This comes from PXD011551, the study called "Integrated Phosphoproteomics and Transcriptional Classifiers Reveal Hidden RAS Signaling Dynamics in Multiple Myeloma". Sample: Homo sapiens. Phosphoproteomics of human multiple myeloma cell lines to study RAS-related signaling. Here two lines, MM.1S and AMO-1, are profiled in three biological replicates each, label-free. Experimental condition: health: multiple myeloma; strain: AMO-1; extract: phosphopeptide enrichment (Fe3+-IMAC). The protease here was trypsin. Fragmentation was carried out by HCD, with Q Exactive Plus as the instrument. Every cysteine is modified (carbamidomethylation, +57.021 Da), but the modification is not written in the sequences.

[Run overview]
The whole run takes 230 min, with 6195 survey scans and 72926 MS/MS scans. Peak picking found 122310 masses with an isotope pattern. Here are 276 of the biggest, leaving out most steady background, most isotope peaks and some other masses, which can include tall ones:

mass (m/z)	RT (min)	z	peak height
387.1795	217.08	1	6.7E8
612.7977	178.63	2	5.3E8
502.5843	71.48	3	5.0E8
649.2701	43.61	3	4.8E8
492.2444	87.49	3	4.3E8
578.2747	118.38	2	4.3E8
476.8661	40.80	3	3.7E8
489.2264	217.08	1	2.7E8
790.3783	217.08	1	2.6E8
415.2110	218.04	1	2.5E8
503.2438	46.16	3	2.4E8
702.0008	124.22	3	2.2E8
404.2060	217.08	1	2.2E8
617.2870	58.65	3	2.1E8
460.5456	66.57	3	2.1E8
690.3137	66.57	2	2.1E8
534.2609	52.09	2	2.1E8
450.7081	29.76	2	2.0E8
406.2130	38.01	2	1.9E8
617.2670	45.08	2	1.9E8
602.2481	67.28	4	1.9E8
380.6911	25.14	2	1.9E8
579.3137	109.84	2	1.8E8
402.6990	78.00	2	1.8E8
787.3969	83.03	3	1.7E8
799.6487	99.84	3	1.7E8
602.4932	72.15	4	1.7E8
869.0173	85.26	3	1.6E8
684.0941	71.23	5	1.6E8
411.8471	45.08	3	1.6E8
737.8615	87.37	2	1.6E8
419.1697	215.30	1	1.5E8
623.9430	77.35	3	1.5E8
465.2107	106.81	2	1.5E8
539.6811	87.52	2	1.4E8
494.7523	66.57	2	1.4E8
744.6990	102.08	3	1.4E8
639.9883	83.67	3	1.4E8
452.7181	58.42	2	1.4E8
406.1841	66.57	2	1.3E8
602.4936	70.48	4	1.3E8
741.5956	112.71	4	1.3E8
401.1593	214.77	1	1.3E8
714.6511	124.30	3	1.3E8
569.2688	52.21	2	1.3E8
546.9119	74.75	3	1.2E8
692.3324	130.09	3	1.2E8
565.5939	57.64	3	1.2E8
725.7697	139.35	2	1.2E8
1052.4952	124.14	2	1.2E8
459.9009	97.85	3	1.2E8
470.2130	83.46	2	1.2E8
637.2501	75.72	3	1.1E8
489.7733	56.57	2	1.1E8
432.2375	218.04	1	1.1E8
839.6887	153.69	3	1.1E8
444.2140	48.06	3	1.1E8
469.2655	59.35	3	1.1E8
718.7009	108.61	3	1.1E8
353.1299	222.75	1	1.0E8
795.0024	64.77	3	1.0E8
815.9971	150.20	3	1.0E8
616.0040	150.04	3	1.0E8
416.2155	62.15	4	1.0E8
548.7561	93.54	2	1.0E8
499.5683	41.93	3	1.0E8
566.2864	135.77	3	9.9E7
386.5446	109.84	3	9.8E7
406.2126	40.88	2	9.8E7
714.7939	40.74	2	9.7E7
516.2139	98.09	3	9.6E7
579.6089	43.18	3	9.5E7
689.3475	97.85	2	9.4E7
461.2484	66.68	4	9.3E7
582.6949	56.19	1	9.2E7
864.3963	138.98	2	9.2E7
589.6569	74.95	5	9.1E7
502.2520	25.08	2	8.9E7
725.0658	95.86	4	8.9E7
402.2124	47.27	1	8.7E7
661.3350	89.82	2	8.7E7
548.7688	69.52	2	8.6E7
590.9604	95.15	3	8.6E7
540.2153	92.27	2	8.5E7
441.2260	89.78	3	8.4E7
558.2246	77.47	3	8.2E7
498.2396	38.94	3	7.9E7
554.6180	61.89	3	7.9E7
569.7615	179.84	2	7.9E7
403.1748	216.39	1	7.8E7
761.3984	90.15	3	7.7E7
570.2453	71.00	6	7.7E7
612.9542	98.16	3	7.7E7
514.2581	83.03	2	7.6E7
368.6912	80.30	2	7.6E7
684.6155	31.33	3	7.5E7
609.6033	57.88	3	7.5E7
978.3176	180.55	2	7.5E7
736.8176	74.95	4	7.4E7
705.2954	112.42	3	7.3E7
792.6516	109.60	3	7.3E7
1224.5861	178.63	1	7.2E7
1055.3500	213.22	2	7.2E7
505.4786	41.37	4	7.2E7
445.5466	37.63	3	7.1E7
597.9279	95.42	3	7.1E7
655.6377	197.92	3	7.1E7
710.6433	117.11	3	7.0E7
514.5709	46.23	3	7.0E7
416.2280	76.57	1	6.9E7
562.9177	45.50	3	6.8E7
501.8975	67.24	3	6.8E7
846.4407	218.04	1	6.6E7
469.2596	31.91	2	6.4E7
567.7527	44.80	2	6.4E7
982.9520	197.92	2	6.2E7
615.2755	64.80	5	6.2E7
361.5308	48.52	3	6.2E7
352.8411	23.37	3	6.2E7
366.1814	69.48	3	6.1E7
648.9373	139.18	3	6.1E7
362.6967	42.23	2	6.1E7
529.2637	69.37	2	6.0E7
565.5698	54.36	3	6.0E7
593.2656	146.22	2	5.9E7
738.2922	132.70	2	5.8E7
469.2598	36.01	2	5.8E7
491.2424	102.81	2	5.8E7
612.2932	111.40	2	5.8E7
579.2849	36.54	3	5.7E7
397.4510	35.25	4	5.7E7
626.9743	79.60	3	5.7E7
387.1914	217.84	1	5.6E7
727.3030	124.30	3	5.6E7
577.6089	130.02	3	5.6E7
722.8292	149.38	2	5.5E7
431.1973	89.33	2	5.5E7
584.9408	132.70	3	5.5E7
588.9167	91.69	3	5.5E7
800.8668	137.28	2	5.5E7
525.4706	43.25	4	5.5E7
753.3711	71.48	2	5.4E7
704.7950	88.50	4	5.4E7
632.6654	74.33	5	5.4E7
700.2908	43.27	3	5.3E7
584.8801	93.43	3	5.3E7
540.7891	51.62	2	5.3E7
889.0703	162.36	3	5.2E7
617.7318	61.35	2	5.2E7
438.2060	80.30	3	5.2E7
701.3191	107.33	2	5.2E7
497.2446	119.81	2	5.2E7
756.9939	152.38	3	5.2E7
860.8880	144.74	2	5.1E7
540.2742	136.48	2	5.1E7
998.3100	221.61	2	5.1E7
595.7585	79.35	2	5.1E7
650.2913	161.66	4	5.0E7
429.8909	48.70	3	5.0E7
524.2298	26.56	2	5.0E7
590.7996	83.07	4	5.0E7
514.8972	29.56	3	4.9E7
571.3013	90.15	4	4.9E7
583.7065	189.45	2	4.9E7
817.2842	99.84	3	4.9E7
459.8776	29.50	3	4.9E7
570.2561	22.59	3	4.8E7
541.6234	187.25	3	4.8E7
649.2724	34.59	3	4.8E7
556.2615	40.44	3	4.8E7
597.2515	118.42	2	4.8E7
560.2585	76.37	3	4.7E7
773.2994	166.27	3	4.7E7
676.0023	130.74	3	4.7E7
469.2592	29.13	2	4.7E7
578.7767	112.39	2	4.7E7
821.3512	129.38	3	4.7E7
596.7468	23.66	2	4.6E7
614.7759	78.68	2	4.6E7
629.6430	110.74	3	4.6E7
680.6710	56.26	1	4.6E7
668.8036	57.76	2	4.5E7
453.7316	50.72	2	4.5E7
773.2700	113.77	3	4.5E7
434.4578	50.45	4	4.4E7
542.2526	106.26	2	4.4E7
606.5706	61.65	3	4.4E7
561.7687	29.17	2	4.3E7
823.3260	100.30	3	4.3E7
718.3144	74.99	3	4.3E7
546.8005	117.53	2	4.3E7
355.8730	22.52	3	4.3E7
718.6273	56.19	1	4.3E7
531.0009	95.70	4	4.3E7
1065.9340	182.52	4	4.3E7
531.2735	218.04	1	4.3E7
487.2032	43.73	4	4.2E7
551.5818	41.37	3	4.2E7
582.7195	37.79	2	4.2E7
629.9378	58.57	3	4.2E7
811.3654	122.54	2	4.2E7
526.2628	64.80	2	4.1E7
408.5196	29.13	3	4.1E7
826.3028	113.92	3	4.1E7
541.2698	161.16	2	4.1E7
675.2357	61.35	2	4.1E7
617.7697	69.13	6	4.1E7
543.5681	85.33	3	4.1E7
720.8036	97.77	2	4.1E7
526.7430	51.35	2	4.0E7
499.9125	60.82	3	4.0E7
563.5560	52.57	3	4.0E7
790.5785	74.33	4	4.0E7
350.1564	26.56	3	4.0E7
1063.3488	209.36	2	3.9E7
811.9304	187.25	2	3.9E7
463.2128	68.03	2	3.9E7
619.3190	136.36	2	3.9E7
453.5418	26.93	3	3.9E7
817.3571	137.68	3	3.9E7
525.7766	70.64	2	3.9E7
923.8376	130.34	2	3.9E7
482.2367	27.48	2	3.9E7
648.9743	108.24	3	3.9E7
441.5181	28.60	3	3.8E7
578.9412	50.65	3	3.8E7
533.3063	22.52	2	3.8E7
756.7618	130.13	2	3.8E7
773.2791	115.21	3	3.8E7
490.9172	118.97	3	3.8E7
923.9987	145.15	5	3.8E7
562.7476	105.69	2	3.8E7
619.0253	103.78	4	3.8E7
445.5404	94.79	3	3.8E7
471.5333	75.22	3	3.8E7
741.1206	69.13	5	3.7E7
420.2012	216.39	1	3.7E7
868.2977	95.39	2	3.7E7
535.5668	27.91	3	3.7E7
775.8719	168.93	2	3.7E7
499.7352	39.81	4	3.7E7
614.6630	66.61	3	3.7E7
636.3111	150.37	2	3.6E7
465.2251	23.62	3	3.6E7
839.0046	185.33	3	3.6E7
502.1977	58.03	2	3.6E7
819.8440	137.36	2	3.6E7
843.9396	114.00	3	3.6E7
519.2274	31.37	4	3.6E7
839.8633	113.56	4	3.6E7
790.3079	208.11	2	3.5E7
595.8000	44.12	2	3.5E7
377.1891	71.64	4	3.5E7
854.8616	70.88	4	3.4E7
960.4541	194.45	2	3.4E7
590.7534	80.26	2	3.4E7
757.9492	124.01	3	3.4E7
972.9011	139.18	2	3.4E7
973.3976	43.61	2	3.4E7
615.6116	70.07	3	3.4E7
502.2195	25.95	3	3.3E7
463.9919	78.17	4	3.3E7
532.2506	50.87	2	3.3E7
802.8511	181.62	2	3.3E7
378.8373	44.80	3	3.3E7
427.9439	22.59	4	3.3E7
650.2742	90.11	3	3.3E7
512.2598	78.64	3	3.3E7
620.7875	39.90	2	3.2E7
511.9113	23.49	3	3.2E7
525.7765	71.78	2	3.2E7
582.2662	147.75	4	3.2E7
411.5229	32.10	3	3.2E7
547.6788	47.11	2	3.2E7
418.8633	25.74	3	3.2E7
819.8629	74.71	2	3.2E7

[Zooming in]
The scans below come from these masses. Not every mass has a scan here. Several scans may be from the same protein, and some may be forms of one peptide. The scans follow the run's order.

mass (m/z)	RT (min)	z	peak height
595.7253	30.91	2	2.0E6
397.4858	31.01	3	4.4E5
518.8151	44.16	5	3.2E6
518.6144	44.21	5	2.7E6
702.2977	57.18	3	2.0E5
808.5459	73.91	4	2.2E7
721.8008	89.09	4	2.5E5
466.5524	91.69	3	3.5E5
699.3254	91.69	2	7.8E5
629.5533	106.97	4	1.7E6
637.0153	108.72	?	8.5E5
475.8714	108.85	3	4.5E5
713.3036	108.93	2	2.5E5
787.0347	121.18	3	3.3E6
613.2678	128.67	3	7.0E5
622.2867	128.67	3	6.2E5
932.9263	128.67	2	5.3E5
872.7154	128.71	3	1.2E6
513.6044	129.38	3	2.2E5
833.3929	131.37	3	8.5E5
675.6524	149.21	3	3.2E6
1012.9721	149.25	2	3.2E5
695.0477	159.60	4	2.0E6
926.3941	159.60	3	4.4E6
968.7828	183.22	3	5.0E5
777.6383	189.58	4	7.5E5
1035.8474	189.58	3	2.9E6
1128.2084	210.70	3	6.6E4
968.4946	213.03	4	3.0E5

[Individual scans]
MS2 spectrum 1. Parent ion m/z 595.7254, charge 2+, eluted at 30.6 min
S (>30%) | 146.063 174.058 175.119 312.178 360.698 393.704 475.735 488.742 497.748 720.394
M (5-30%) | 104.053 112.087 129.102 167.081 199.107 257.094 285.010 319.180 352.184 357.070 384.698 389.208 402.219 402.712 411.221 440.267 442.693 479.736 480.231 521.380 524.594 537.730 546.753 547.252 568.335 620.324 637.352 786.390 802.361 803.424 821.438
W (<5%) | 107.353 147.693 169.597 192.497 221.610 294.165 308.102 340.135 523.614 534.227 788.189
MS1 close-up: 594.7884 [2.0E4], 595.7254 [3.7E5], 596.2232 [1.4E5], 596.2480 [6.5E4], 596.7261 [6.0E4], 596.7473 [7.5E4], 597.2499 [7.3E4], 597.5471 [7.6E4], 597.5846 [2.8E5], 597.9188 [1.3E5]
Annotation: 175.119 y1 +R; 312.178 y2 +H; 568.335 y4 +QK; 174.058 b1 +[Acetyl]-M; 294.165 y2-H2O; 637.352 y5-H3PO4; 319.180 y5-H3PO4++; 257.094 b2-H3PO4; 146.063 a1; 104.053 M immonium; 112.087 R-NH3 immonium
Match: [Acetyl]-MT[Phospho]TS[Phospho]QKHR [about even]; alternatively [Acetyl]-MTT[Phospho]S[Phospho]QKHR [about even]
The site of the modification is ambiguous.

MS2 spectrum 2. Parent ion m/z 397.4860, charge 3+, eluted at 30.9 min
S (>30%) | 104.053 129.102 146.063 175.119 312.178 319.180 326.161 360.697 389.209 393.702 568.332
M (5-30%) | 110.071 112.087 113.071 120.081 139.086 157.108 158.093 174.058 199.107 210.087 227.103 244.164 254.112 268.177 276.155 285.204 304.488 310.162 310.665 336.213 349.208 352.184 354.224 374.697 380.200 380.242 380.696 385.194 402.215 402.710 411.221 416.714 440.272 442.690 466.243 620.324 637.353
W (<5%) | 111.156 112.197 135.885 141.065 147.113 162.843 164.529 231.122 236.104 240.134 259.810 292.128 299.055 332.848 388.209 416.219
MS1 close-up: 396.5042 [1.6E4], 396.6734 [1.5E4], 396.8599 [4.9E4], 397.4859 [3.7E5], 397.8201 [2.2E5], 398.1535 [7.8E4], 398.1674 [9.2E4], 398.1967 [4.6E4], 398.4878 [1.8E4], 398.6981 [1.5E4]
Annotation: 175.119 y1 +R; 312.178 y2 +H; 440.272 y3 +K; 568.332 y4 +Q; 174.058 b1 +[Acetyl]-M; 157.108 y1-H2O; 158.093 y1-NH3; 276.155 y4-NH3++; 637.353 y5-H3PO4; 319.180 y5-H3PO4++; 146.063 a1; 104.053 M immonium; 110.071 H immonium; 112.087 R-NH3 immonium
Match: [Acetyl]-MTT[Phospho]S[Phospho]QKHR [about even]; alternatively [Acetyl]-MT[Phospho]TS[Phospho]QKHR [about even]
The site of the modification is ambiguous.

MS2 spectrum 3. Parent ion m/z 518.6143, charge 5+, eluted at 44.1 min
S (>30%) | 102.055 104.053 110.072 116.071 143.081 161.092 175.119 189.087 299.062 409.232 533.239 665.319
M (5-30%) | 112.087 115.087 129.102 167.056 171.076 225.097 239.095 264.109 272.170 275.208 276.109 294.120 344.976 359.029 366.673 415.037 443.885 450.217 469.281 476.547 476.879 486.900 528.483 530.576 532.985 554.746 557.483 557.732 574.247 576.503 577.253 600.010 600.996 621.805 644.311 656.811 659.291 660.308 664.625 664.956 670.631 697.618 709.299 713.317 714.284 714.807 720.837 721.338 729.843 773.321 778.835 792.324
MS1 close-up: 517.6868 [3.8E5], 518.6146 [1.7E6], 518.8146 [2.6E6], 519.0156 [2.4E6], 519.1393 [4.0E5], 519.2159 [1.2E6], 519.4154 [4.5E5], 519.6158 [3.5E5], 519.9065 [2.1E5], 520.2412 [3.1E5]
Annotation: 175.119 y1 +R; 409.232 y3 +PH; 366.673 y5++ +RS[Phospho]; 476.547 y11+++; 778.835 y12++ +E; 189.087 b2 +ST; 621.805 y10-H3PO4++; 665.319 y11-H3PO4++; 729.843 y12-H3PO4++; 171.076 b2-H2O; 161.092 a2; 102.055 E immonium; 104.053 M immonium; 110.072 H immonium; 112.087 R-NH3 immonium
Match: STSSHGTDEMESSSYRDRS[Phospho]PHR [about even]; alternatively STSSHGTDEMESS[Phospho]SYRDRSPHR [less likely]; alternatively STSSHGTDEMESSS[Phospho]YRDRSPHR [less likely]
The site of the modification is ambiguous.

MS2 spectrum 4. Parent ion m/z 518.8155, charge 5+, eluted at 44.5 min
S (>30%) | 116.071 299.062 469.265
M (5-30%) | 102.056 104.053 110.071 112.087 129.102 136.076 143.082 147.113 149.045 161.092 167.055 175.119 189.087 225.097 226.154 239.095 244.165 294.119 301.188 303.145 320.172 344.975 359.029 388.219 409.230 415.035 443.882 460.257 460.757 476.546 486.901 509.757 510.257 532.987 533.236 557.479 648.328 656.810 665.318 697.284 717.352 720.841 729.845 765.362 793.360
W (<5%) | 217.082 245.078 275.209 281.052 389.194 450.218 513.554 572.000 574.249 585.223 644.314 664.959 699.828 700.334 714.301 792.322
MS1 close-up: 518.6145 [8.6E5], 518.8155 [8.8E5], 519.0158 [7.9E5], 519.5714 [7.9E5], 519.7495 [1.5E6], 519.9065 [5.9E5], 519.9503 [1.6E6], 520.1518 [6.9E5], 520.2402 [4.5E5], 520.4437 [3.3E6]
Annotation: 175.119 y1 +R; 409.230 y3 +PH; 476.546 y11+++; 697.284 y17+++; 189.087 b2 +ST; 665.318 y11-H3PO4++; 729.845 y12-H3PO4++; 161.092 a2; 102.056 E immonium; 104.053 M immonium; 110.071 H immonium; 112.087 R-NH3 immonium; 136.076 Y immonium
Match: STSSHGTDEMESSSYRDRS[Phospho]PHR isolated at M+1 [about even]; alternatively STSSHGTDEMESS[Phospho]SYRDRSPHR isolated at M+1 [less likely]; alternatively STSSHGTDEMES[Phospho]SSYRDRSPHR isolated at M+1 [less likely]; alternatively STSSHGTDEMESSS[Phospho]YRDRSPHR isolated at M+1 [less likely]
The site of the modification is ambiguous.

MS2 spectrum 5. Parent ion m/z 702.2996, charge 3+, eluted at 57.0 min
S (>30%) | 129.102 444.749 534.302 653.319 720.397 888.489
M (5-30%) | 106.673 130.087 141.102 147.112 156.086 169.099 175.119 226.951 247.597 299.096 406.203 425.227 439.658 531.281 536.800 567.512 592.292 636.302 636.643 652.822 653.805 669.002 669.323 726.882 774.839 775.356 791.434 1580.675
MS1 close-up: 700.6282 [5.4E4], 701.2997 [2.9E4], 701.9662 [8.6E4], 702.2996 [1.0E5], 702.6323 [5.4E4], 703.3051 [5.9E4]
Annotation: 147.112 y1 +K; 534.302 y5; 720.397 y7 +SV; 791.434 y8 +A; 888.489 y9 +P; 444.749 y9++; 536.800 y11++ +PS; 129.102 y1-H2O; 130.087 y1-NH3; 299.096 b4-H3PO4; 141.102 internal PA-CO; 169.099 internal PA
Match: GGS[Phospho]DGTPRGS[Phospho]PSPASVSSGRK isolated at M+1 [less likely]; alternatively GGSDGTPRGS[Phospho]PS[Phospho]PASVSSGRK isolated at M+1 [less likely]; alternatively GGS[Phospho]DGTPRGSPS[Phospho]PASVSSGRK isolated at M+1 [less likely]; alternatively GGSDGT[Phospho]PRGS[Phospho]PSPASVSSGRK isolated at M+1 [less likely]
The site of the modification is ambiguous.

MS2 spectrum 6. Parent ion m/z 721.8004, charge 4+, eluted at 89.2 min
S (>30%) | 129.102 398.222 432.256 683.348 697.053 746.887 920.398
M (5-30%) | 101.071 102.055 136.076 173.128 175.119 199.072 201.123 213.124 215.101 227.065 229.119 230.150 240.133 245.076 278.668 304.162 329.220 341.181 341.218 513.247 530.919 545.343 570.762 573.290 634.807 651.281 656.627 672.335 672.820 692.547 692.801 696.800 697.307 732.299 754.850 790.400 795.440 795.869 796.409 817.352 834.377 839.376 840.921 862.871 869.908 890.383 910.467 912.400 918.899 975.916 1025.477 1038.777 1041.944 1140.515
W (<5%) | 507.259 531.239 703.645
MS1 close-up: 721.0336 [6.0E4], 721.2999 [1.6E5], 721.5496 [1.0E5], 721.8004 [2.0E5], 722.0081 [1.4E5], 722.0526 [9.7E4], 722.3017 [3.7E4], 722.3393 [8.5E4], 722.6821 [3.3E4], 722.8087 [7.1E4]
Annotation: -
Match: unassigned

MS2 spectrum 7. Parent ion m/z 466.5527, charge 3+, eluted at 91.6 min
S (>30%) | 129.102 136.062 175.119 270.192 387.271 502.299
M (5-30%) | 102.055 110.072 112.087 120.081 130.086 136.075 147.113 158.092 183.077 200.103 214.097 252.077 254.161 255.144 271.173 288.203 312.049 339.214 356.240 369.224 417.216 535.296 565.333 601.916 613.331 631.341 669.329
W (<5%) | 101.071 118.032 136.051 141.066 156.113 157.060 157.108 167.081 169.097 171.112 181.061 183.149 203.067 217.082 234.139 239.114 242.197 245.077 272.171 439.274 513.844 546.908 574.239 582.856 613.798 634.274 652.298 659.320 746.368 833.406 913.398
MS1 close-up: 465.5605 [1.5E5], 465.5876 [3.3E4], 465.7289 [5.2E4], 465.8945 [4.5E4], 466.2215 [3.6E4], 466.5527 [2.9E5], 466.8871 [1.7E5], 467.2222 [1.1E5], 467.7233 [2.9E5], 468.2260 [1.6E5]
Annotation: 175.119 y1 +R; 288.203 y2 +I; 387.271 y3 +V; 502.299 y4 +D; 631.341 y5 +E; 746.368 y6 +D; 833.406 y7 +S; 270.192 b2 +RL; 157.108 y1-H2O; 158.092 y1-NH3; 613.331 y5-H2O; 339.214 b3-H3PO4; 234.139 b4-H3PO4++; 634.274 b5-H2O; 669.329 b6-H3PO4; 913.398 b8-H3PO4; 242.197 a2; 101.071 Q immonium; 102.055 E immonium; 112.087 R-NH3 immonium
Match: RLS[Phospho]QSDEDVIR [almost certain]

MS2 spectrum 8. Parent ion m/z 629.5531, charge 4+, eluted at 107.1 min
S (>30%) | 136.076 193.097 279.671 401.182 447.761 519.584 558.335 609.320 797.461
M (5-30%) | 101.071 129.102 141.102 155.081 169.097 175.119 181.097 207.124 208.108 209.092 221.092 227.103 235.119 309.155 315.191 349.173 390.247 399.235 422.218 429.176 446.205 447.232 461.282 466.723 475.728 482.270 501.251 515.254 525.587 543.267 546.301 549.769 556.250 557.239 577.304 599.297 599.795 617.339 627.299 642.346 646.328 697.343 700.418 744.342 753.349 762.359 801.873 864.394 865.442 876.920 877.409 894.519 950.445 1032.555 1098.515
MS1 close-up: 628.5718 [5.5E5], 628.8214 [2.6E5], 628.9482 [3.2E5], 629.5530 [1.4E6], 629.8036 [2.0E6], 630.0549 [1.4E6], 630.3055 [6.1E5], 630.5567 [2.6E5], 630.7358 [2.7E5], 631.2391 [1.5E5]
Annotation: 175.119 y1 +R; 390.247 y3 +SK; 461.282 y4 +A; 558.335 y5 +P; 279.671 y5++; 315.191 y6++ +A; 700.418 y7 +A; 797.461 y8 +P; 399.235 y8++; 894.519 y9 +P; 447.761 y9++; 446.205 b4; 482.270 y10-H3PO4++; 208.108 b2-H2O; 209.092 b2-NH3; 429.176 b4-NH3; 556.250 b5-H2O; 557.239 b5-NH3; 864.394 b8-H2O; 1098.515 b10-H2O; 762.359 b15-H3PO4++; 101.071 a1; 141.102 internal PA-CO; 155.081 internal PG; 169.097 internal PA; 193.097 internal GY-CO; 207.124 internal PH-CO; 221.092 internal GY; 235.119 internal PH; 309.155 internal PPN; 543.267 internal PPNPH; 136.076 Y immonium
Match: QPGYQPPNPHPGPSS[Phospho]PPAAPASKR [more likely than not]; alternatively QPGYQPPNPHPGPS[Phospho]SPPAAPASKR [less likely]
The site of the modification is ambiguous.

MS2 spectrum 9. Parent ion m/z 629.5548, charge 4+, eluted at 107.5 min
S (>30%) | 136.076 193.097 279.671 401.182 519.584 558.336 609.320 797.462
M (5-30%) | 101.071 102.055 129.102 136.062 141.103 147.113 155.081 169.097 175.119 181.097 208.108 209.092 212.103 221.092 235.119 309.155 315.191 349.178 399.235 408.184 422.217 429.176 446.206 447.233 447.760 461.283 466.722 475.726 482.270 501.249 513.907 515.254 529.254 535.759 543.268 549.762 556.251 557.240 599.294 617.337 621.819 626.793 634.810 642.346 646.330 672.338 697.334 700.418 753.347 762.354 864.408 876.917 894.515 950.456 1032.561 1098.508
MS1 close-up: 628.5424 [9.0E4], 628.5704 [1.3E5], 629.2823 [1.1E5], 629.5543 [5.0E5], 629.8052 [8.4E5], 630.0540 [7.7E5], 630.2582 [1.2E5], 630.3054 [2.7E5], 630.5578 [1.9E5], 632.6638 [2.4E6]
Annotation: 175.119 y1 +R; 461.283 y4 +ASK; 558.336 y5 +P; 279.671 y5++; 315.191 y6++ +A; 797.462 y8 +PA; 399.235 y8++; 894.515 y9 +P; 447.760 y9++; 446.206 b4; 482.270 y10-H3PO4++; 208.108 b2-H2O; 209.092 b2-NH3; 429.176 b4-NH3; 556.251 b5-H2O; 557.240 b5-NH3; 1098.508 b10-H2O; 549.762 b10-H2O++; 626.793 b12-H2O++; 762.354 b15-H3PO4++; 101.071 a1; 141.103 internal PA-CO; 155.081 internal PG; 169.097 internal PA; 193.097 internal GY-CO; 212.103 internal PN; 221.092 internal GY; 235.119 internal PH; 309.155 internal PPN; 543.268 internal PPNPH; 136.076 Y immonium
Match: QPGYQPPNPHPGPSS[Phospho]PPAAPASKR [more likely than not]; alternatively QPGYQPPNPHPGPS[Phospho]SPPAAPASKR [less likely]
The site of the modification is ambiguous.

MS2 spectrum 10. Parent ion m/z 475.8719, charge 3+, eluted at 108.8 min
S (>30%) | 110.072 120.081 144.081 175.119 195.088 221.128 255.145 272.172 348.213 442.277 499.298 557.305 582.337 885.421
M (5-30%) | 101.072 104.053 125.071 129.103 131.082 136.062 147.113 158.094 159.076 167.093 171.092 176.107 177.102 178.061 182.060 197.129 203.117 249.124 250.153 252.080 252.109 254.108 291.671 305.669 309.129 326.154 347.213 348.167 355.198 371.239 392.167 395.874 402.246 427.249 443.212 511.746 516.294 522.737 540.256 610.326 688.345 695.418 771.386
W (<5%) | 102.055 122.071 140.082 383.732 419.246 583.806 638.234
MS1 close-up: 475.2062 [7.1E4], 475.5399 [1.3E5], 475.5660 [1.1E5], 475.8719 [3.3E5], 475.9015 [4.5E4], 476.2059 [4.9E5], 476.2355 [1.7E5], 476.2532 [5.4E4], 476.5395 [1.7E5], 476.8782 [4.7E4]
Annotation: 175.119 y1 +R; 272.172 y2 +P; 371.239 y3 +V; 442.277 y4 +A; 557.305 y5 +D; 688.345 y6 +M; 249.124 b2 +TF; 158.094 y1-NH3; 255.145 y2-NH3; 771.386 y7-H3PO4; 885.421 y8-H3PO4; 511.746 y9-H3PO4++; 540.256 y10-H3PO4++; 221.128 a2; 167.093 internal GH-CO; 195.088 internal GH; 197.129 internal VP; 252.109 internal HN; 309.129 internal GHN; 104.053 M immonium; 110.072 H immonium; 120.081 F immonium
Match: TFGHNT[Phospho]MDAVPR [almost certain]

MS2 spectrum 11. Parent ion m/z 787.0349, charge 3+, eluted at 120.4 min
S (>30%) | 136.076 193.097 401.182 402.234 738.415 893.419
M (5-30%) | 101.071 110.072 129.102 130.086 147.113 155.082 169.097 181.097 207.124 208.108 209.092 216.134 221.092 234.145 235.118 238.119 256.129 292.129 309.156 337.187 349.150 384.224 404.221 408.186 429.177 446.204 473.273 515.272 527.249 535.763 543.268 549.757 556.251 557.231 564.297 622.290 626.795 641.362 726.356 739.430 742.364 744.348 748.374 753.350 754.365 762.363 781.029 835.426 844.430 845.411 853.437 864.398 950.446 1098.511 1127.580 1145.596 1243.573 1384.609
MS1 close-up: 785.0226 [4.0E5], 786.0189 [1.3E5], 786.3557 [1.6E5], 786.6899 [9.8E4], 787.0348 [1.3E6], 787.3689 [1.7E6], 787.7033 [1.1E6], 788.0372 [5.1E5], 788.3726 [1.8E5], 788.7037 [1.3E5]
Annotation: 147.113 y1 +K; 234.145 y2 +S; 402.234 y4 +PA; 473.273 y5 +A; 641.362 y7 +PA; 738.415 y8 +P; 1243.573 y13; 622.290 y13++; 893.419 y18++; 744.348 y22+++; 446.204 b4; 129.102 y1-H2O; 130.086 y1-NH3; 216.134 y2-H2O; 384.224 y4-H2O; 404.221 y9-H3PO4++; 1145.596 y13-H3PO4; 844.430 y18-H3PO4++; 208.108 b2-H2O; 209.092 b2-NH3; 429.177 b4-NH3; 556.251 b5-H2O; 557.231 b5-NH3; 864.398 b8-H2O; 1098.511 b10-H2O; 549.757 b10-H2O++; 626.795 b12-H2O++; 101.071 a1; 781.029 prec-H2O+++; 155.082 internal PG; 169.097 internal PA; 193.097 internal GY-CO; 207.124 internal PH-CO; 221.092 internal GY; 235.118 internal PH; 238.119 internal PAS-H2O; 256.129 internal PAS; 292.129 internal YQ; 309.156 internal PPN; 337.187 internal PPAA; 349.150 internal GYQ; 543.268 internal PPNPH; 110.072 H immonium; 136.076 Y immonium
Match: QPGYQPPNPHPGPSS[Phospho]PPAAPASK [more likely than not]; alternatively QPGYQPPNPHPGPS[Phospho]SPPAAPASK [less likely]
The site of the modification is ambiguous.

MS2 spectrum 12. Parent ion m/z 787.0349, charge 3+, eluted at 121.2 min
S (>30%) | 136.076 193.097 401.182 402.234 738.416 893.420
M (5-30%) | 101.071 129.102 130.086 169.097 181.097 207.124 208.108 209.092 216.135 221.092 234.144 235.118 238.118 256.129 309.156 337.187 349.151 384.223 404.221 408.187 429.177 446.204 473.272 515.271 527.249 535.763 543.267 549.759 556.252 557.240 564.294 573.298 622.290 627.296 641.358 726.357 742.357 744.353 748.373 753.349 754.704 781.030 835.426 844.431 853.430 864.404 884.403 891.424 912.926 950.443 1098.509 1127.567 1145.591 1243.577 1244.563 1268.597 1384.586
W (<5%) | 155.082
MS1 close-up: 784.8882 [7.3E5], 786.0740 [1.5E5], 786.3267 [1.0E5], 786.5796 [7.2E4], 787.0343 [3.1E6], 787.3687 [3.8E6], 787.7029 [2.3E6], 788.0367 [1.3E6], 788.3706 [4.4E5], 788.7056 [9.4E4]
Annotation: 234.144 y2 +SK; 402.234 y4 +PA; 473.272 y5 +A; 641.358 y7 +PA; 738.416 y8 +P; 1243.577 y13; 622.290 y13++; 893.420 y18++; 744.353 y22+++; 446.204 b4; 129.102 y1-H2O; 130.086 y1-NH3; 216.135 y2-H2O; 384.223 y4-H2O; 404.221 y9-H3PO4++; 1145.591 y13-H3PO4; 573.298 y13-H3PO4++; 844.431 y18-H3PO4++; 208.108 b2-H2O; 209.092 b2-NH3; 429.177 b4-NH3; 556.252 b5-H2O; 557.240 b5-NH3; 864.404 b8-H2O; 1098.509 b10-H2O; 549.759 b10-H2O++; 101.071 a1; 781.030 prec-H2O+++; 155.082 internal PG; 169.097 internal PA; 193.097 internal GY-CO; 207.124 internal PH-CO; 221.092 internal GY; 235.118 internal PH; 238.118 internal PAS-H2O; 256.129 internal PAS; 309.156 internal PPN; 337.187 internal PPAA; 349.151 internal GYQ; 543.267 internal PPNPH; 136.076 Y immonium
Match: QPGYQPPNPHPGPSS[Phospho]PPAAPASK [more likely than not]; alternatively QPGYQPPNPHPGPS[Phospho]SPPAAPASK [less likely]
The site of the modification is ambiguous.

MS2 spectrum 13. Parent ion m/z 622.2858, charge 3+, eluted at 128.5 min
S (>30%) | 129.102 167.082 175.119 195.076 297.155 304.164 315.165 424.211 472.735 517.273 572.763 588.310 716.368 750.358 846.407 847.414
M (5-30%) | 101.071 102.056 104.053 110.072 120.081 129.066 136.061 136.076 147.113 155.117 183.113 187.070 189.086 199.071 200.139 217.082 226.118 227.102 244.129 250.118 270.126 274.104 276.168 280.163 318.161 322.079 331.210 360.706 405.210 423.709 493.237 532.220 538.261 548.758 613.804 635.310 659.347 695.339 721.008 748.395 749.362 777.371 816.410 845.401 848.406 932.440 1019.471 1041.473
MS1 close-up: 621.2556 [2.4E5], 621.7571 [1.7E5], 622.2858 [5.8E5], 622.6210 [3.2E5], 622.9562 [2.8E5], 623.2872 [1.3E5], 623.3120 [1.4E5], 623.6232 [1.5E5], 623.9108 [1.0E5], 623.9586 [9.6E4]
Annotation: 175.119 y1 +R; 276.168 y2 +T; 845.401 y6; 932.440 y7 +S; 1019.471 y8 +S; 846.407 b7; 102.056 a1; 104.053 M immonium; 136.076 Y immonium
Match: EEM[Oxidation]EVLVSSINVY[Phospho]TR [highly likely]

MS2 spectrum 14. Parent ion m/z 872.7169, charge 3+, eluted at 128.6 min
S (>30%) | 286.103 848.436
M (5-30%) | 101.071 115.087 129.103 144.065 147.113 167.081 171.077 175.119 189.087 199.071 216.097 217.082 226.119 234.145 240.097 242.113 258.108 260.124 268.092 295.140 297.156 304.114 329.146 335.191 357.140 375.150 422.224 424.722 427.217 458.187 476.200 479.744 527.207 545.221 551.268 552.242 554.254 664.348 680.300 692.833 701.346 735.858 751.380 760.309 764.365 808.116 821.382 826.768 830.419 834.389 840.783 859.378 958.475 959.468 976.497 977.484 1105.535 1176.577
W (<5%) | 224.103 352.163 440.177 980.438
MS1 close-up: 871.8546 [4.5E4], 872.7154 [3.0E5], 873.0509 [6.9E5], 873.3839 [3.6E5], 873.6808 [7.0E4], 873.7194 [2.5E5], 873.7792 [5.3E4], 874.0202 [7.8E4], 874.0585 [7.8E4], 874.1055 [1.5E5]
Annotation: 147.113 y1 +K; 234.145 y2 +S; 335.191 y3 +T; 422.224 y4 +S; 551.268 y5 +E; 664.348 y6 +L; 751.380 y7 +S; 848.436 y8 +P; 424.722 y8++; 976.497 y9 +Q; 1105.535 y10 +E; 1176.577 y11 +A; 701.346 y13++ +PQ; 217.082 b2 +DT; 304.114 b3 +S; 375.150 b4 +A; 476.200 b5 +T; 129.103 y1-H2O; 830.419 y8-H2O; 958.475 y9-H2O; 959.468 y9-NH3; 479.744 y9-H2O++; 692.833 y13-NH3++; 735.858 y14-H3PO4++; 764.365 y15-H3PO4++; 821.382 y16-H3PO4++; 199.071 b2-H2O; 286.103 b3-H2O; 357.140 b4-H2O; 458.187 b5-H2O; 545.221 b6-H2O; 760.309 b8-H2O; 859.378 b9-H2O; 189.087 a2; 216.097 internal SQ; 226.119 internal PQ; 240.097 internal EQ-H2O; 242.113 internal TSA-H2O; 258.108 internal EQ; 260.124 internal TSA; 297.156 internal PQA; 329.146 internal QAE; 427.217 internal PSLE; 554.254 internal PQAEQ; 101.071 Q immonium
Match: DTSATSQSVNGS[Phospho]PQAEQPSLESTSK [highly likely]

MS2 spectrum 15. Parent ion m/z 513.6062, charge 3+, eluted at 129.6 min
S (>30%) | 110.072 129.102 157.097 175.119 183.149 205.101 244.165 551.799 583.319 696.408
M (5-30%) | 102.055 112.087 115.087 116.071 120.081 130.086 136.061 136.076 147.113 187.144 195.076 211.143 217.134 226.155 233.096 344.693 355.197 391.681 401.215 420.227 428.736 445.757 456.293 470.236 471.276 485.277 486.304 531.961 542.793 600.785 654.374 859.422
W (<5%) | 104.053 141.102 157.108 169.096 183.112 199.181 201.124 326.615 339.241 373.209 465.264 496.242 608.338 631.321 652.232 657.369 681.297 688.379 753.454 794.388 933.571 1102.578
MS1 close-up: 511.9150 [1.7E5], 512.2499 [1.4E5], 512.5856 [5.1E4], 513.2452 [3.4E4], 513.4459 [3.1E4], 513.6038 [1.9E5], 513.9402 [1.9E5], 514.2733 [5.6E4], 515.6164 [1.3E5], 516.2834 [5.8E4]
Annotation: 147.113 y1 +K; 244.165 y2 +P; 373.209 y3 +E; 600.785 y10++; 226.155 b2 +KP; 339.241 b3 +L; 688.379 b6 +PDH; 344.693 b6++; 129.102 y1-H2O; 130.086 y1-NH3; 355.197 y3-H2O; 654.374 y6-H3PO4; 753.454 y7-H3PO4; 445.757 y8-H3PO4++; 1102.578 y10-H3PO4; 551.799 y10-H3PO4++; 608.338 y11-H3PO4++; 428.736 b8-H3PO4++; 485.277 b9-H3PO4++; 102.055 E immonium; 110.072 H immonium
Match: KPLPDHVS[Phospho]IVEPK [almost certain]

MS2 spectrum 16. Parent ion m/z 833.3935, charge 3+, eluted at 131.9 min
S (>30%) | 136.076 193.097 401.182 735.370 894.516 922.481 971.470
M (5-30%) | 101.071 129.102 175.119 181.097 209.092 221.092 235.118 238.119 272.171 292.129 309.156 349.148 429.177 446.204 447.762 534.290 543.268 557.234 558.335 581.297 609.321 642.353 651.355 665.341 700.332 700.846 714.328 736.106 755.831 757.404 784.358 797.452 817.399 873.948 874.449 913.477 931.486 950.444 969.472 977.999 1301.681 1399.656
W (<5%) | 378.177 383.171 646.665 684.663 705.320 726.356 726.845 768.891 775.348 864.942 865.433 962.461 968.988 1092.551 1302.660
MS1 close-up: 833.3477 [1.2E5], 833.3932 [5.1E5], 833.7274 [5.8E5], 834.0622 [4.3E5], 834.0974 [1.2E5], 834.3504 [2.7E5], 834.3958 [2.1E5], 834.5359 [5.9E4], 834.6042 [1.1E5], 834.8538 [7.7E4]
Annotation: 175.119 y1 +R; 558.335 y5; 797.452 y8 +PAA; 894.516 y9 +P; 447.762 y9++; 1399.656 y14; 700.332 y14++; 817.399 y16++ +PH; 971.470 y19++ +PPN; 209.092 b2 +[Gln->pyro-Glu]-QP; 429.177 b4 +GY; 557.234 b5 +Q; 1301.681 y14-H3PO4; 651.355 y14-H3PO4++; 873.948 y18-H3PO4++; 922.481 y19-H3PO4++; 962.461 y19-H2O++; 181.097 a2; 238.119 a3; 401.182 a4; 309.156 internal PPN; 349.148 internal GYQ; 446.204 internal PGYQ; 543.268 internal PPNPH; 101.071 Q immonium; 136.076 Y immonium; 874.449 y18-H3PO4++ 13C
Match: [Gln->pyro-Glu]-QPGYQPPNPHPGPSS[Phospho]PPAAPASKR [more likely than not]; alternatively [Gln->pyro-Glu]-QPGYQPPNPHPGPS[Phospho]SPPAAPASKR [less likely]
The site of the modification is ambiguous.

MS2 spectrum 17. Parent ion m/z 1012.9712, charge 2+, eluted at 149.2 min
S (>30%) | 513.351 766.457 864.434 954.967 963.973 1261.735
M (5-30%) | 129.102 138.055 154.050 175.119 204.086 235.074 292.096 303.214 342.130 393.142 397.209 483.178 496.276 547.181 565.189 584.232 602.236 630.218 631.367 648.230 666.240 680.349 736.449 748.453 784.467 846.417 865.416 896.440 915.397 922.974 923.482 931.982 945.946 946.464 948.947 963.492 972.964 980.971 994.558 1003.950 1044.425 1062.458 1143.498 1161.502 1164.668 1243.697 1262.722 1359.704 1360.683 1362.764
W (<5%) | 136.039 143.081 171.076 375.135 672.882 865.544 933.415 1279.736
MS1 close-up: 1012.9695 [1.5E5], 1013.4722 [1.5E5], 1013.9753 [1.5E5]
Annotation: 303.214 y2 +RK; 513.351 y4 +PL; 680.349 y5 +S[Phospho]; 864.434 y7 +PS; 963.492 y8 +V; 1359.704 y12; 235.074 b2 +SM[Oxidation]; 292.096 b3 +G; 393.142 b4 +T; 565.189 b6 +GD; 666.240 b7 +T; 1161.502 b12; 129.102 y1-H2O; 766.457 y7-H3PO4; 846.417 y7-H2O; 946.464 y8-NH3; 994.558 y9-H3PO4; 1164.668 y11-H3PO4; 1261.735 y12-H3PO4; 631.367 y12-H3PO4++; 1362.764 y13-H3PO4; 171.076 b2-CH4SO; 375.135 b4-H2O; 547.181 b6-H2O; 648.230 b7-H2O; 915.397 b10-H2O; 1044.425 b11-H2O; 1143.498 b12-H2O; 963.973 prec-H3PO4++; 980.971 prec-CH4SO++; 397.209 internal PGLE; 496.276 internal PGLEV
Match: SM[Oxidation]GTGDTPGLEVPSS[Phospho]PLRK [highly likely]; alternatively SM[Oxidation]GTGDTPGLEVPS[Phospho]SPLRK [less likely]
The site of the modification is ambiguous.

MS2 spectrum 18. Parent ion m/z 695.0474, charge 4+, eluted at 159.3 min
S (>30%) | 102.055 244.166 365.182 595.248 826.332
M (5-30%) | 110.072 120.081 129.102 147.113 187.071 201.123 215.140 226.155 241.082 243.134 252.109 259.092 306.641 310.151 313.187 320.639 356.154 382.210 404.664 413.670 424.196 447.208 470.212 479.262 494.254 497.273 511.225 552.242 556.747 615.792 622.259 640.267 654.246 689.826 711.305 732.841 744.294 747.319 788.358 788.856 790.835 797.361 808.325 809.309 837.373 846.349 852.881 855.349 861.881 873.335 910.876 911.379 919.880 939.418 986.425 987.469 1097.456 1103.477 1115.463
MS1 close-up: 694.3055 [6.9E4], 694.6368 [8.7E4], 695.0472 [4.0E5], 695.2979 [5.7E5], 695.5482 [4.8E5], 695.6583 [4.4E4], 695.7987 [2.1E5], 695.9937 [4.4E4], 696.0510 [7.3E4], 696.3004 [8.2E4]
Annotation: 147.113 y1 +K; 244.166 y2 +P; 595.248 y5 +PSS[Phospho]; 837.373 y7 +LE; 1103.477 y9 +HE; 552.242 y9++; 747.319 y12++ +FNE; 790.835 y13++ +S; 855.349 y14++ +E; 919.880 y15++ +E; 310.151 b3 +TAH; 424.196 b4 +N; 511.225 b5 +S; 640.267 b6 +E; 320.639 b6++; 711.305 b7 +A; 356.154 b7++; 826.332 b8 +D; 413.670 b8++; 939.418 b9 +L; 470.212 b9++; 129.102 y1-H2O; 226.155 y2-H2O; 313.187 y3-H3PO4; 497.273 y5-H3PO4; 846.349 y14-H2O++; 910.876 y15-H2O++; 622.259 b6-H2O; 808.325 b8-H2O; 809.309 b8-NH3; 404.664 b8-H2O++; 187.071 internal AD; 215.140 internal LE-CO; 241.082 internal EE-H2O; 243.134 internal LE; 252.109 internal HN; 259.092 internal EE; 102.055 E immonium; 110.072 H immonium; 120.081 F immonium; 911.379 y15-H2O++ 13C
Match: TAHNSEADLEESFNEHELEPSS[Phospho]PK [highly likely]

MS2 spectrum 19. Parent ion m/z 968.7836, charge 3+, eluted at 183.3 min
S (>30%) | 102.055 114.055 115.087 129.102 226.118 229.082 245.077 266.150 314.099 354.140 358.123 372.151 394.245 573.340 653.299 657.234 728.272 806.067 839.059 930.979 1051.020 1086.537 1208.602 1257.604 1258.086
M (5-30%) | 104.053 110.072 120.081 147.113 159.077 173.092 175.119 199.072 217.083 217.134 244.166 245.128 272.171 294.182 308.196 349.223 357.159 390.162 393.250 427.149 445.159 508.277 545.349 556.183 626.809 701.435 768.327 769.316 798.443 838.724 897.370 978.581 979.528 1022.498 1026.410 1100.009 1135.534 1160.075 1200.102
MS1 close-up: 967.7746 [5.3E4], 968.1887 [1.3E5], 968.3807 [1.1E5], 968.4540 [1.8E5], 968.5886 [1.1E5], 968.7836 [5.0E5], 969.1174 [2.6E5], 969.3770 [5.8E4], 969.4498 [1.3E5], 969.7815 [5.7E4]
Annotation: 147.113 y1 +K; 294.182 y2 +F; 393.250 y3 +V; 508.277 y4 +D; 930.979 y17++; 1100.009 y20++ +GNS[Phospho]; 1135.534 y21++ +A; 159.077 b2 +TG; 390.162 b5 +SGS; 129.102 y1-H2O; 1022.498 y19-H3PO4++; 1051.020 y20-H3PO4++; 1086.537 y21-H3PO4++; 1160.075 y22-H3PO4++; 1208.602 y23-H3PO4++; 372.151 b5-H2O; 768.327 b16-H2O++; 897.370 b18-NH3++; 102.055 E immonium; 120.081 F immonium
Match: TGSGSPFAGNS[Phospho]PAREGEQDAASLKDVFK isolated at M+1 [highly likely]

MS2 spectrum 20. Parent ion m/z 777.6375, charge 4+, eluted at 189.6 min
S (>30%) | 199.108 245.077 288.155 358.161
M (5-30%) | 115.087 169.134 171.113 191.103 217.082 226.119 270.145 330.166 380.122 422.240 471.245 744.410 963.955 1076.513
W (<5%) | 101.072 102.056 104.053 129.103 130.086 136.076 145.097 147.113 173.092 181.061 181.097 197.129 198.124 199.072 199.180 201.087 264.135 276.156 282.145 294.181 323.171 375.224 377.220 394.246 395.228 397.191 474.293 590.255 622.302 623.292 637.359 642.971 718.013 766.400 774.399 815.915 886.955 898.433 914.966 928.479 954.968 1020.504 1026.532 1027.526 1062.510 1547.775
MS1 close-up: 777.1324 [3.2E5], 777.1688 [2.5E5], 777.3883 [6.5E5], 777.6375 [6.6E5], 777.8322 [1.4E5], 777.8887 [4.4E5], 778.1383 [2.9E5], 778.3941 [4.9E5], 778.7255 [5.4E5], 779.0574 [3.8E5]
Annotation: 191.103 y2 +TA; 288.155 y3 +P; 245.077 b2 +DE; 358.161 b3 +I; 471.245 b4 +L; 173.092 y2-H2O; 270.145 y3-H2O; 217.082 a2; 330.166 a3; 169.134 internal PV-CO; 171.113 internal PT-CO; 181.097 internal PT-H2O; 197.129 internal PV; 198.124 internal PQ-CO; 199.108 internal PT; 226.119 internal PQ; 294.181 internal PVP; 323.171 internal PQP; 380.122 internal PTT[Phospho]; 395.228 internal PVPT; 397.191 internal PPAM; 422.240 internal PQPV; 590.255 internal PTT[Phospho]PI; 622.302 internal PPAMPQ; 101.072 Q immonium; 102.056 E immonium; 104.053 M immonium
Match: DEILPTT[Phospho]PISEQKGGKPEPPAMPQPVPTA isolated at M+2 [less likely]; alternatively DEILPTTPIS[Phospho]EQKGGKPEPPAMPQPVPTA isolated at M+2 [less likely]; alternatively DEILPT[Phospho]TPISEQKGGKPEPPAMPQPVPTA isolated at M+2 [less likely]
The site of the modification is ambiguous.

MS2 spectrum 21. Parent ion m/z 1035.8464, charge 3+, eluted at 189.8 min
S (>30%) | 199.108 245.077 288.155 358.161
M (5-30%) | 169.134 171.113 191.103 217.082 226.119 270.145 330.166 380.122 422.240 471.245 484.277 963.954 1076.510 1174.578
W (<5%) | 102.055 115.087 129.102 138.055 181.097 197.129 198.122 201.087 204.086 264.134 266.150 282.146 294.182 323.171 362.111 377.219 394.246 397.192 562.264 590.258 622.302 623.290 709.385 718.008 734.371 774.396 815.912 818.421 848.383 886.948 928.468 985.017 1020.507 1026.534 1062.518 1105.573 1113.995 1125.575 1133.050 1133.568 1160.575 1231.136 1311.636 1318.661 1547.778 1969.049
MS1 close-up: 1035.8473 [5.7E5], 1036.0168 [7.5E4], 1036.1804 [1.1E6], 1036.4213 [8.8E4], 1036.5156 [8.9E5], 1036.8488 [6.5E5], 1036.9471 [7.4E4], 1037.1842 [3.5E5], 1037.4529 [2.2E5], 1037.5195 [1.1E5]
Annotation: 191.103 y2 +TA; 288.155 y3 +P; 484.277 y5 +PV; 709.385 y7 +PQ; 1105.573 y11; 245.077 b2 +DE; 358.161 b3 +I; 471.245 b4 +L; 1311.636 b24++; 270.145 y3-H2O; 217.082 a2; 330.166 a3; 169.134 internal PV-CO; 171.113 internal PT-CO; 181.097 internal PT-H2O; 197.129 internal PV; 198.122 internal PQ-CO; 199.108 internal PT; 226.119 internal PQ; 266.150 internal PPA; 294.182 internal PVP; 323.171 internal PQP; 362.111 internal PTT[Phospho]-H2O; 380.122 internal PTT[Phospho]; 397.192 internal PPAM; 422.240 internal PQPV; 590.258 internal PTT[Phospho]PI; 622.302 internal PPAMPQ; 623.290 internal PEPPAM; 102.055 E immonium
Match: DEILPTT[Phospho]PISEQKGGKPEPPAMPQPVPTA [about even]; alternatively DEILPT[Phospho]TPISEQKGGKPEPPAMPQPVPTA [less likely]; alternatively DEILPTTPIS[Phospho]EQKGGKPEPPAMPQPVPTA [less likely]
The site of the modification is ambiguous.

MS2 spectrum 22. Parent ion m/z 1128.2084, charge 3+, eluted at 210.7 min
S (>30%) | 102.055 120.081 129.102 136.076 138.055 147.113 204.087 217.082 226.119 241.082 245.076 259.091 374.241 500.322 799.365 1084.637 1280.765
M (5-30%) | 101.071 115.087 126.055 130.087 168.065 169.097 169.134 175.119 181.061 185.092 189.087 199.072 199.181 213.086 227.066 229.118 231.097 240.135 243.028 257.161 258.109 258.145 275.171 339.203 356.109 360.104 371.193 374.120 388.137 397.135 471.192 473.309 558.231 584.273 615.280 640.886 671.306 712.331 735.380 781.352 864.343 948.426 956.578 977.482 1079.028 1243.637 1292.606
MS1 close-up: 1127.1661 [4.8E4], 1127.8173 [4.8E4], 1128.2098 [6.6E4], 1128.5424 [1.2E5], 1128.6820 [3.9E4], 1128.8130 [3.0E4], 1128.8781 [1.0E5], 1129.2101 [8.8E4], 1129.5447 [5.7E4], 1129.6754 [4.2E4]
Annotation: 147.113 y1 +K; 275.171 y2 +Q; 374.241 y3 +V; 473.309 y4 +V; 956.578 y8; 1084.637 y10 +GA; 1280.765 y12 +PV; 640.886 y12++; 185.092 b2 +SP; 558.231 b5 +PM[Oxidation]E; 671.306 b6 +L; 799.365 b7 +Q; 129.102 y1-H2O; 130.087 y1-NH3; 257.161 y2-H2O; 258.145 y2-NH3; 1243.637 y23-H3PO4++; 781.352 b7-H2O; 339.203 internal LQP; 371.193 internal ELQ; 471.192 internal PPM[Oxidation]E; 584.273 internal PPM[Oxidation]EL; 615.280 internal PM[Oxidation]ELQ; 712.331 internal PPM[Oxidation]ELQ; 101.071 Q immonium; 102.055 E immonium
Match: SPPM[Oxidation]ELQPPVS[Phospho]PQQSECNPVGALQELVVQK [more likely than not]; alternatively SPPM[Oxidation]ELQPPVSPQQS[Phospho]ECNPVGALQELVVQK [less likely]
The site of the modification is ambiguous.

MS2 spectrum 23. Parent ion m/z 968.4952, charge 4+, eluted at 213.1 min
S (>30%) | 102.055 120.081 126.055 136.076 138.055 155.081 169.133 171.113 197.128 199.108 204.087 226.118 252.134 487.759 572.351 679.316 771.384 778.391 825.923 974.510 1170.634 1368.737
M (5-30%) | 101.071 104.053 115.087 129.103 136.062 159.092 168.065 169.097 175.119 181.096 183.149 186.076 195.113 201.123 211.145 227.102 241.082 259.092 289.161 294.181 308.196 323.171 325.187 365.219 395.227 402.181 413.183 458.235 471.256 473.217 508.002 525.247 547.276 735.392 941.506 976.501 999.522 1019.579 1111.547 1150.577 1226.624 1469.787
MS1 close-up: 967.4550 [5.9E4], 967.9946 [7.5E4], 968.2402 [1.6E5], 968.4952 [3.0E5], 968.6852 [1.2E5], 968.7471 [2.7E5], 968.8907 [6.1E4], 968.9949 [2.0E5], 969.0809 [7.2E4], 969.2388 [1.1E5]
Annotation: 175.119 y1 +R; 679.316 y6; 778.391 y7 +V; 974.510 y9 +PV; 487.759 y9++; 1170.634 y11 +PV; 1368.737 y13 +PT; 1469.787 y14 +T; 735.392 y14++; 1226.624 y24++; 402.181 b4; 473.217 b5 +A; 771.384 b8 +GQI; 294.181 internal PVP; 395.227 internal PTPV; 101.071 Q immonium; 104.053 M immonium
Match: AMQAAGQIPAT[Phospho]ALLPTMTPDGLAVTPTPVPVVGSQMTR isolated at M+2 [about even]; alternatively AMQAAGQIPATALLPTMT[Phospho]PDGLAVTPTPVPVVGSQMTR isolated at M+2 [less likely]; alternatively AMQAAGQIPATALLPT[Phospho]MTPDGLAVTPTPVPVVGSQMTR isolated at M+2 [less likely]
The site of the modification is ambiguous.

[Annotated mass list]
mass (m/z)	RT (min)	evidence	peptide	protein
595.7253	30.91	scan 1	[Acetyl]-MT[Phospho]TS[Phospho]QKHR (site uncertain)	BANF1
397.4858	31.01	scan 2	[Acetyl]-MTT[Phospho]S[Phospho]QKHR (site uncertain)	BANF1
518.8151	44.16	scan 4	STSSHGTDEMESSSYRDRS[Phospho]PHR isolated at M+1 (only a guess)	PHF6, if the peptide is right
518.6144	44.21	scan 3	STSSHGTDEMESSSYRDRS[Phospho]PHR (site uncertain)	PHF6
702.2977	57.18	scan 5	GGS[Phospho]DGTPRGS[Phospho]PSPASVSSGRK isolated at M+1 (only a guess)	ARAF, if the peptide is right
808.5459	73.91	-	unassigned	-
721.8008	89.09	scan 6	unassigned	-
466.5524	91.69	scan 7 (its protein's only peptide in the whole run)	RLS[Phospho]QSDEDVIR	WDR26 (rests on one peptide)
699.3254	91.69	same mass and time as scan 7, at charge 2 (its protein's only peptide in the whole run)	RLS[Phospho]QSDEDVIR	WDR26 (rests on one peptide)
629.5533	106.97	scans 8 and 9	QPGYQPPNPHPGPSS[Phospho]PPAAPASKR (site uncertain)	RPP25
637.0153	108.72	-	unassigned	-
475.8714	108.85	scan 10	TFGHNT[Phospho]MDAVPR	SLC12A2
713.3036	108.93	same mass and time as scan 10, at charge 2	TFGHNT[Phospho]MDAVPR	SLC12A2
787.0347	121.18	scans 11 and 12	QPGYQPPNPHPGPSS[Phospho]PPAAPASK (site uncertain)	RPP25
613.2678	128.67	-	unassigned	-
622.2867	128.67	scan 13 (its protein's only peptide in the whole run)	EEM[Oxidation]EVLVSSINVY[Phospho]TR	PTGER3 (rests on one peptide)
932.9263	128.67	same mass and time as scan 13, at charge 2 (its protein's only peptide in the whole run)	EEM[Oxidation]EVLVSSINVY[Phospho]TR	PTGER3 (rests on one peptide)
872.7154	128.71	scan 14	DTSATSQSVNGS[Phospho]PQAEQPSLESTSK	ZC3HC1
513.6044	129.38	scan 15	KPLPDHVS[Phospho]IVEPK	RPS3
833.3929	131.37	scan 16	[Gln->pyro-Glu]-QPGYQPPNPHPGPSS[Phospho]PPAAPASKR (site uncertain)	RPP25
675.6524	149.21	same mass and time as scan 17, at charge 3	SM[Oxidation]GTGDTPGLEVPSS[Phospho]PLRK (site uncertain)	ZC3HC1
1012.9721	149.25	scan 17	SM[Oxidation]GTGDTPGLEVPSS[Phospho]PLRK (site uncertain)	ZC3HC1
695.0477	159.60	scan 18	TAHNSEADLEESFNEHELEPSS[Phospho]PK	PHF6
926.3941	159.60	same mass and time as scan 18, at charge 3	TAHNSEADLEESFNEHELEPSS[Phospho]PK	PHF6
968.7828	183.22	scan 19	TGSGSPFAGNS[Phospho]PAREGEQDAASLKDVFK isolated at M+1	ZC3H4
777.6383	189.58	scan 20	DEILPTT[Phospho]PISEQKGGKPEPPAMPQPVPTA isolated at M+2 (only a guess)	RPS3, if the peptide is right
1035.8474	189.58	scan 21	DEILPTT[Phospho]PISEQKGGKPEPPAMPQPVPTA (site uncertain)	RPS3
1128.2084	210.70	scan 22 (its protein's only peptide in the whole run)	SPPM[Oxidation]ELQPPVS[Phospho]PQQSECNPVGALQELVVQK (site uncertain)	TARBP2 (rests on one peptide)
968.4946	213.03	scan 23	AMQAAGQIPAT[Phospho]ALLPTMTPDGLAVTPTPVPVVGSQMTR isolated at M+2 (site uncertain)	U2AF2

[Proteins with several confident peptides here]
- Scans 3 and 18: 2 peptides of PHD finger protein 6 (PHF6, Q8IWS0). These scans cover residues 134-157 and 181-202 of its 365 residues. Scan 4 may belong here too.
- Scans 8, 9, 11, 12 and 16: 2 peptides of Ribonuclease P protein subunit p25 (RPP25, Q9BUL9). These scans cover residues 148-171 of its 199 residues.
- Scans 14 and 17: 2 peptides of Zinc finger C3HC-type protein 1 (ZC3HC1, Q86WB0). These scans cover residues 51-75 and 381-399 of its 502 residues.
- Scans 15 and 21: 2 peptides of Small ribosomal subunit protein uS3 (RPS3, P23396). These scans cover residues 202-243 of its 243 residues. Scan 20 may belong here too.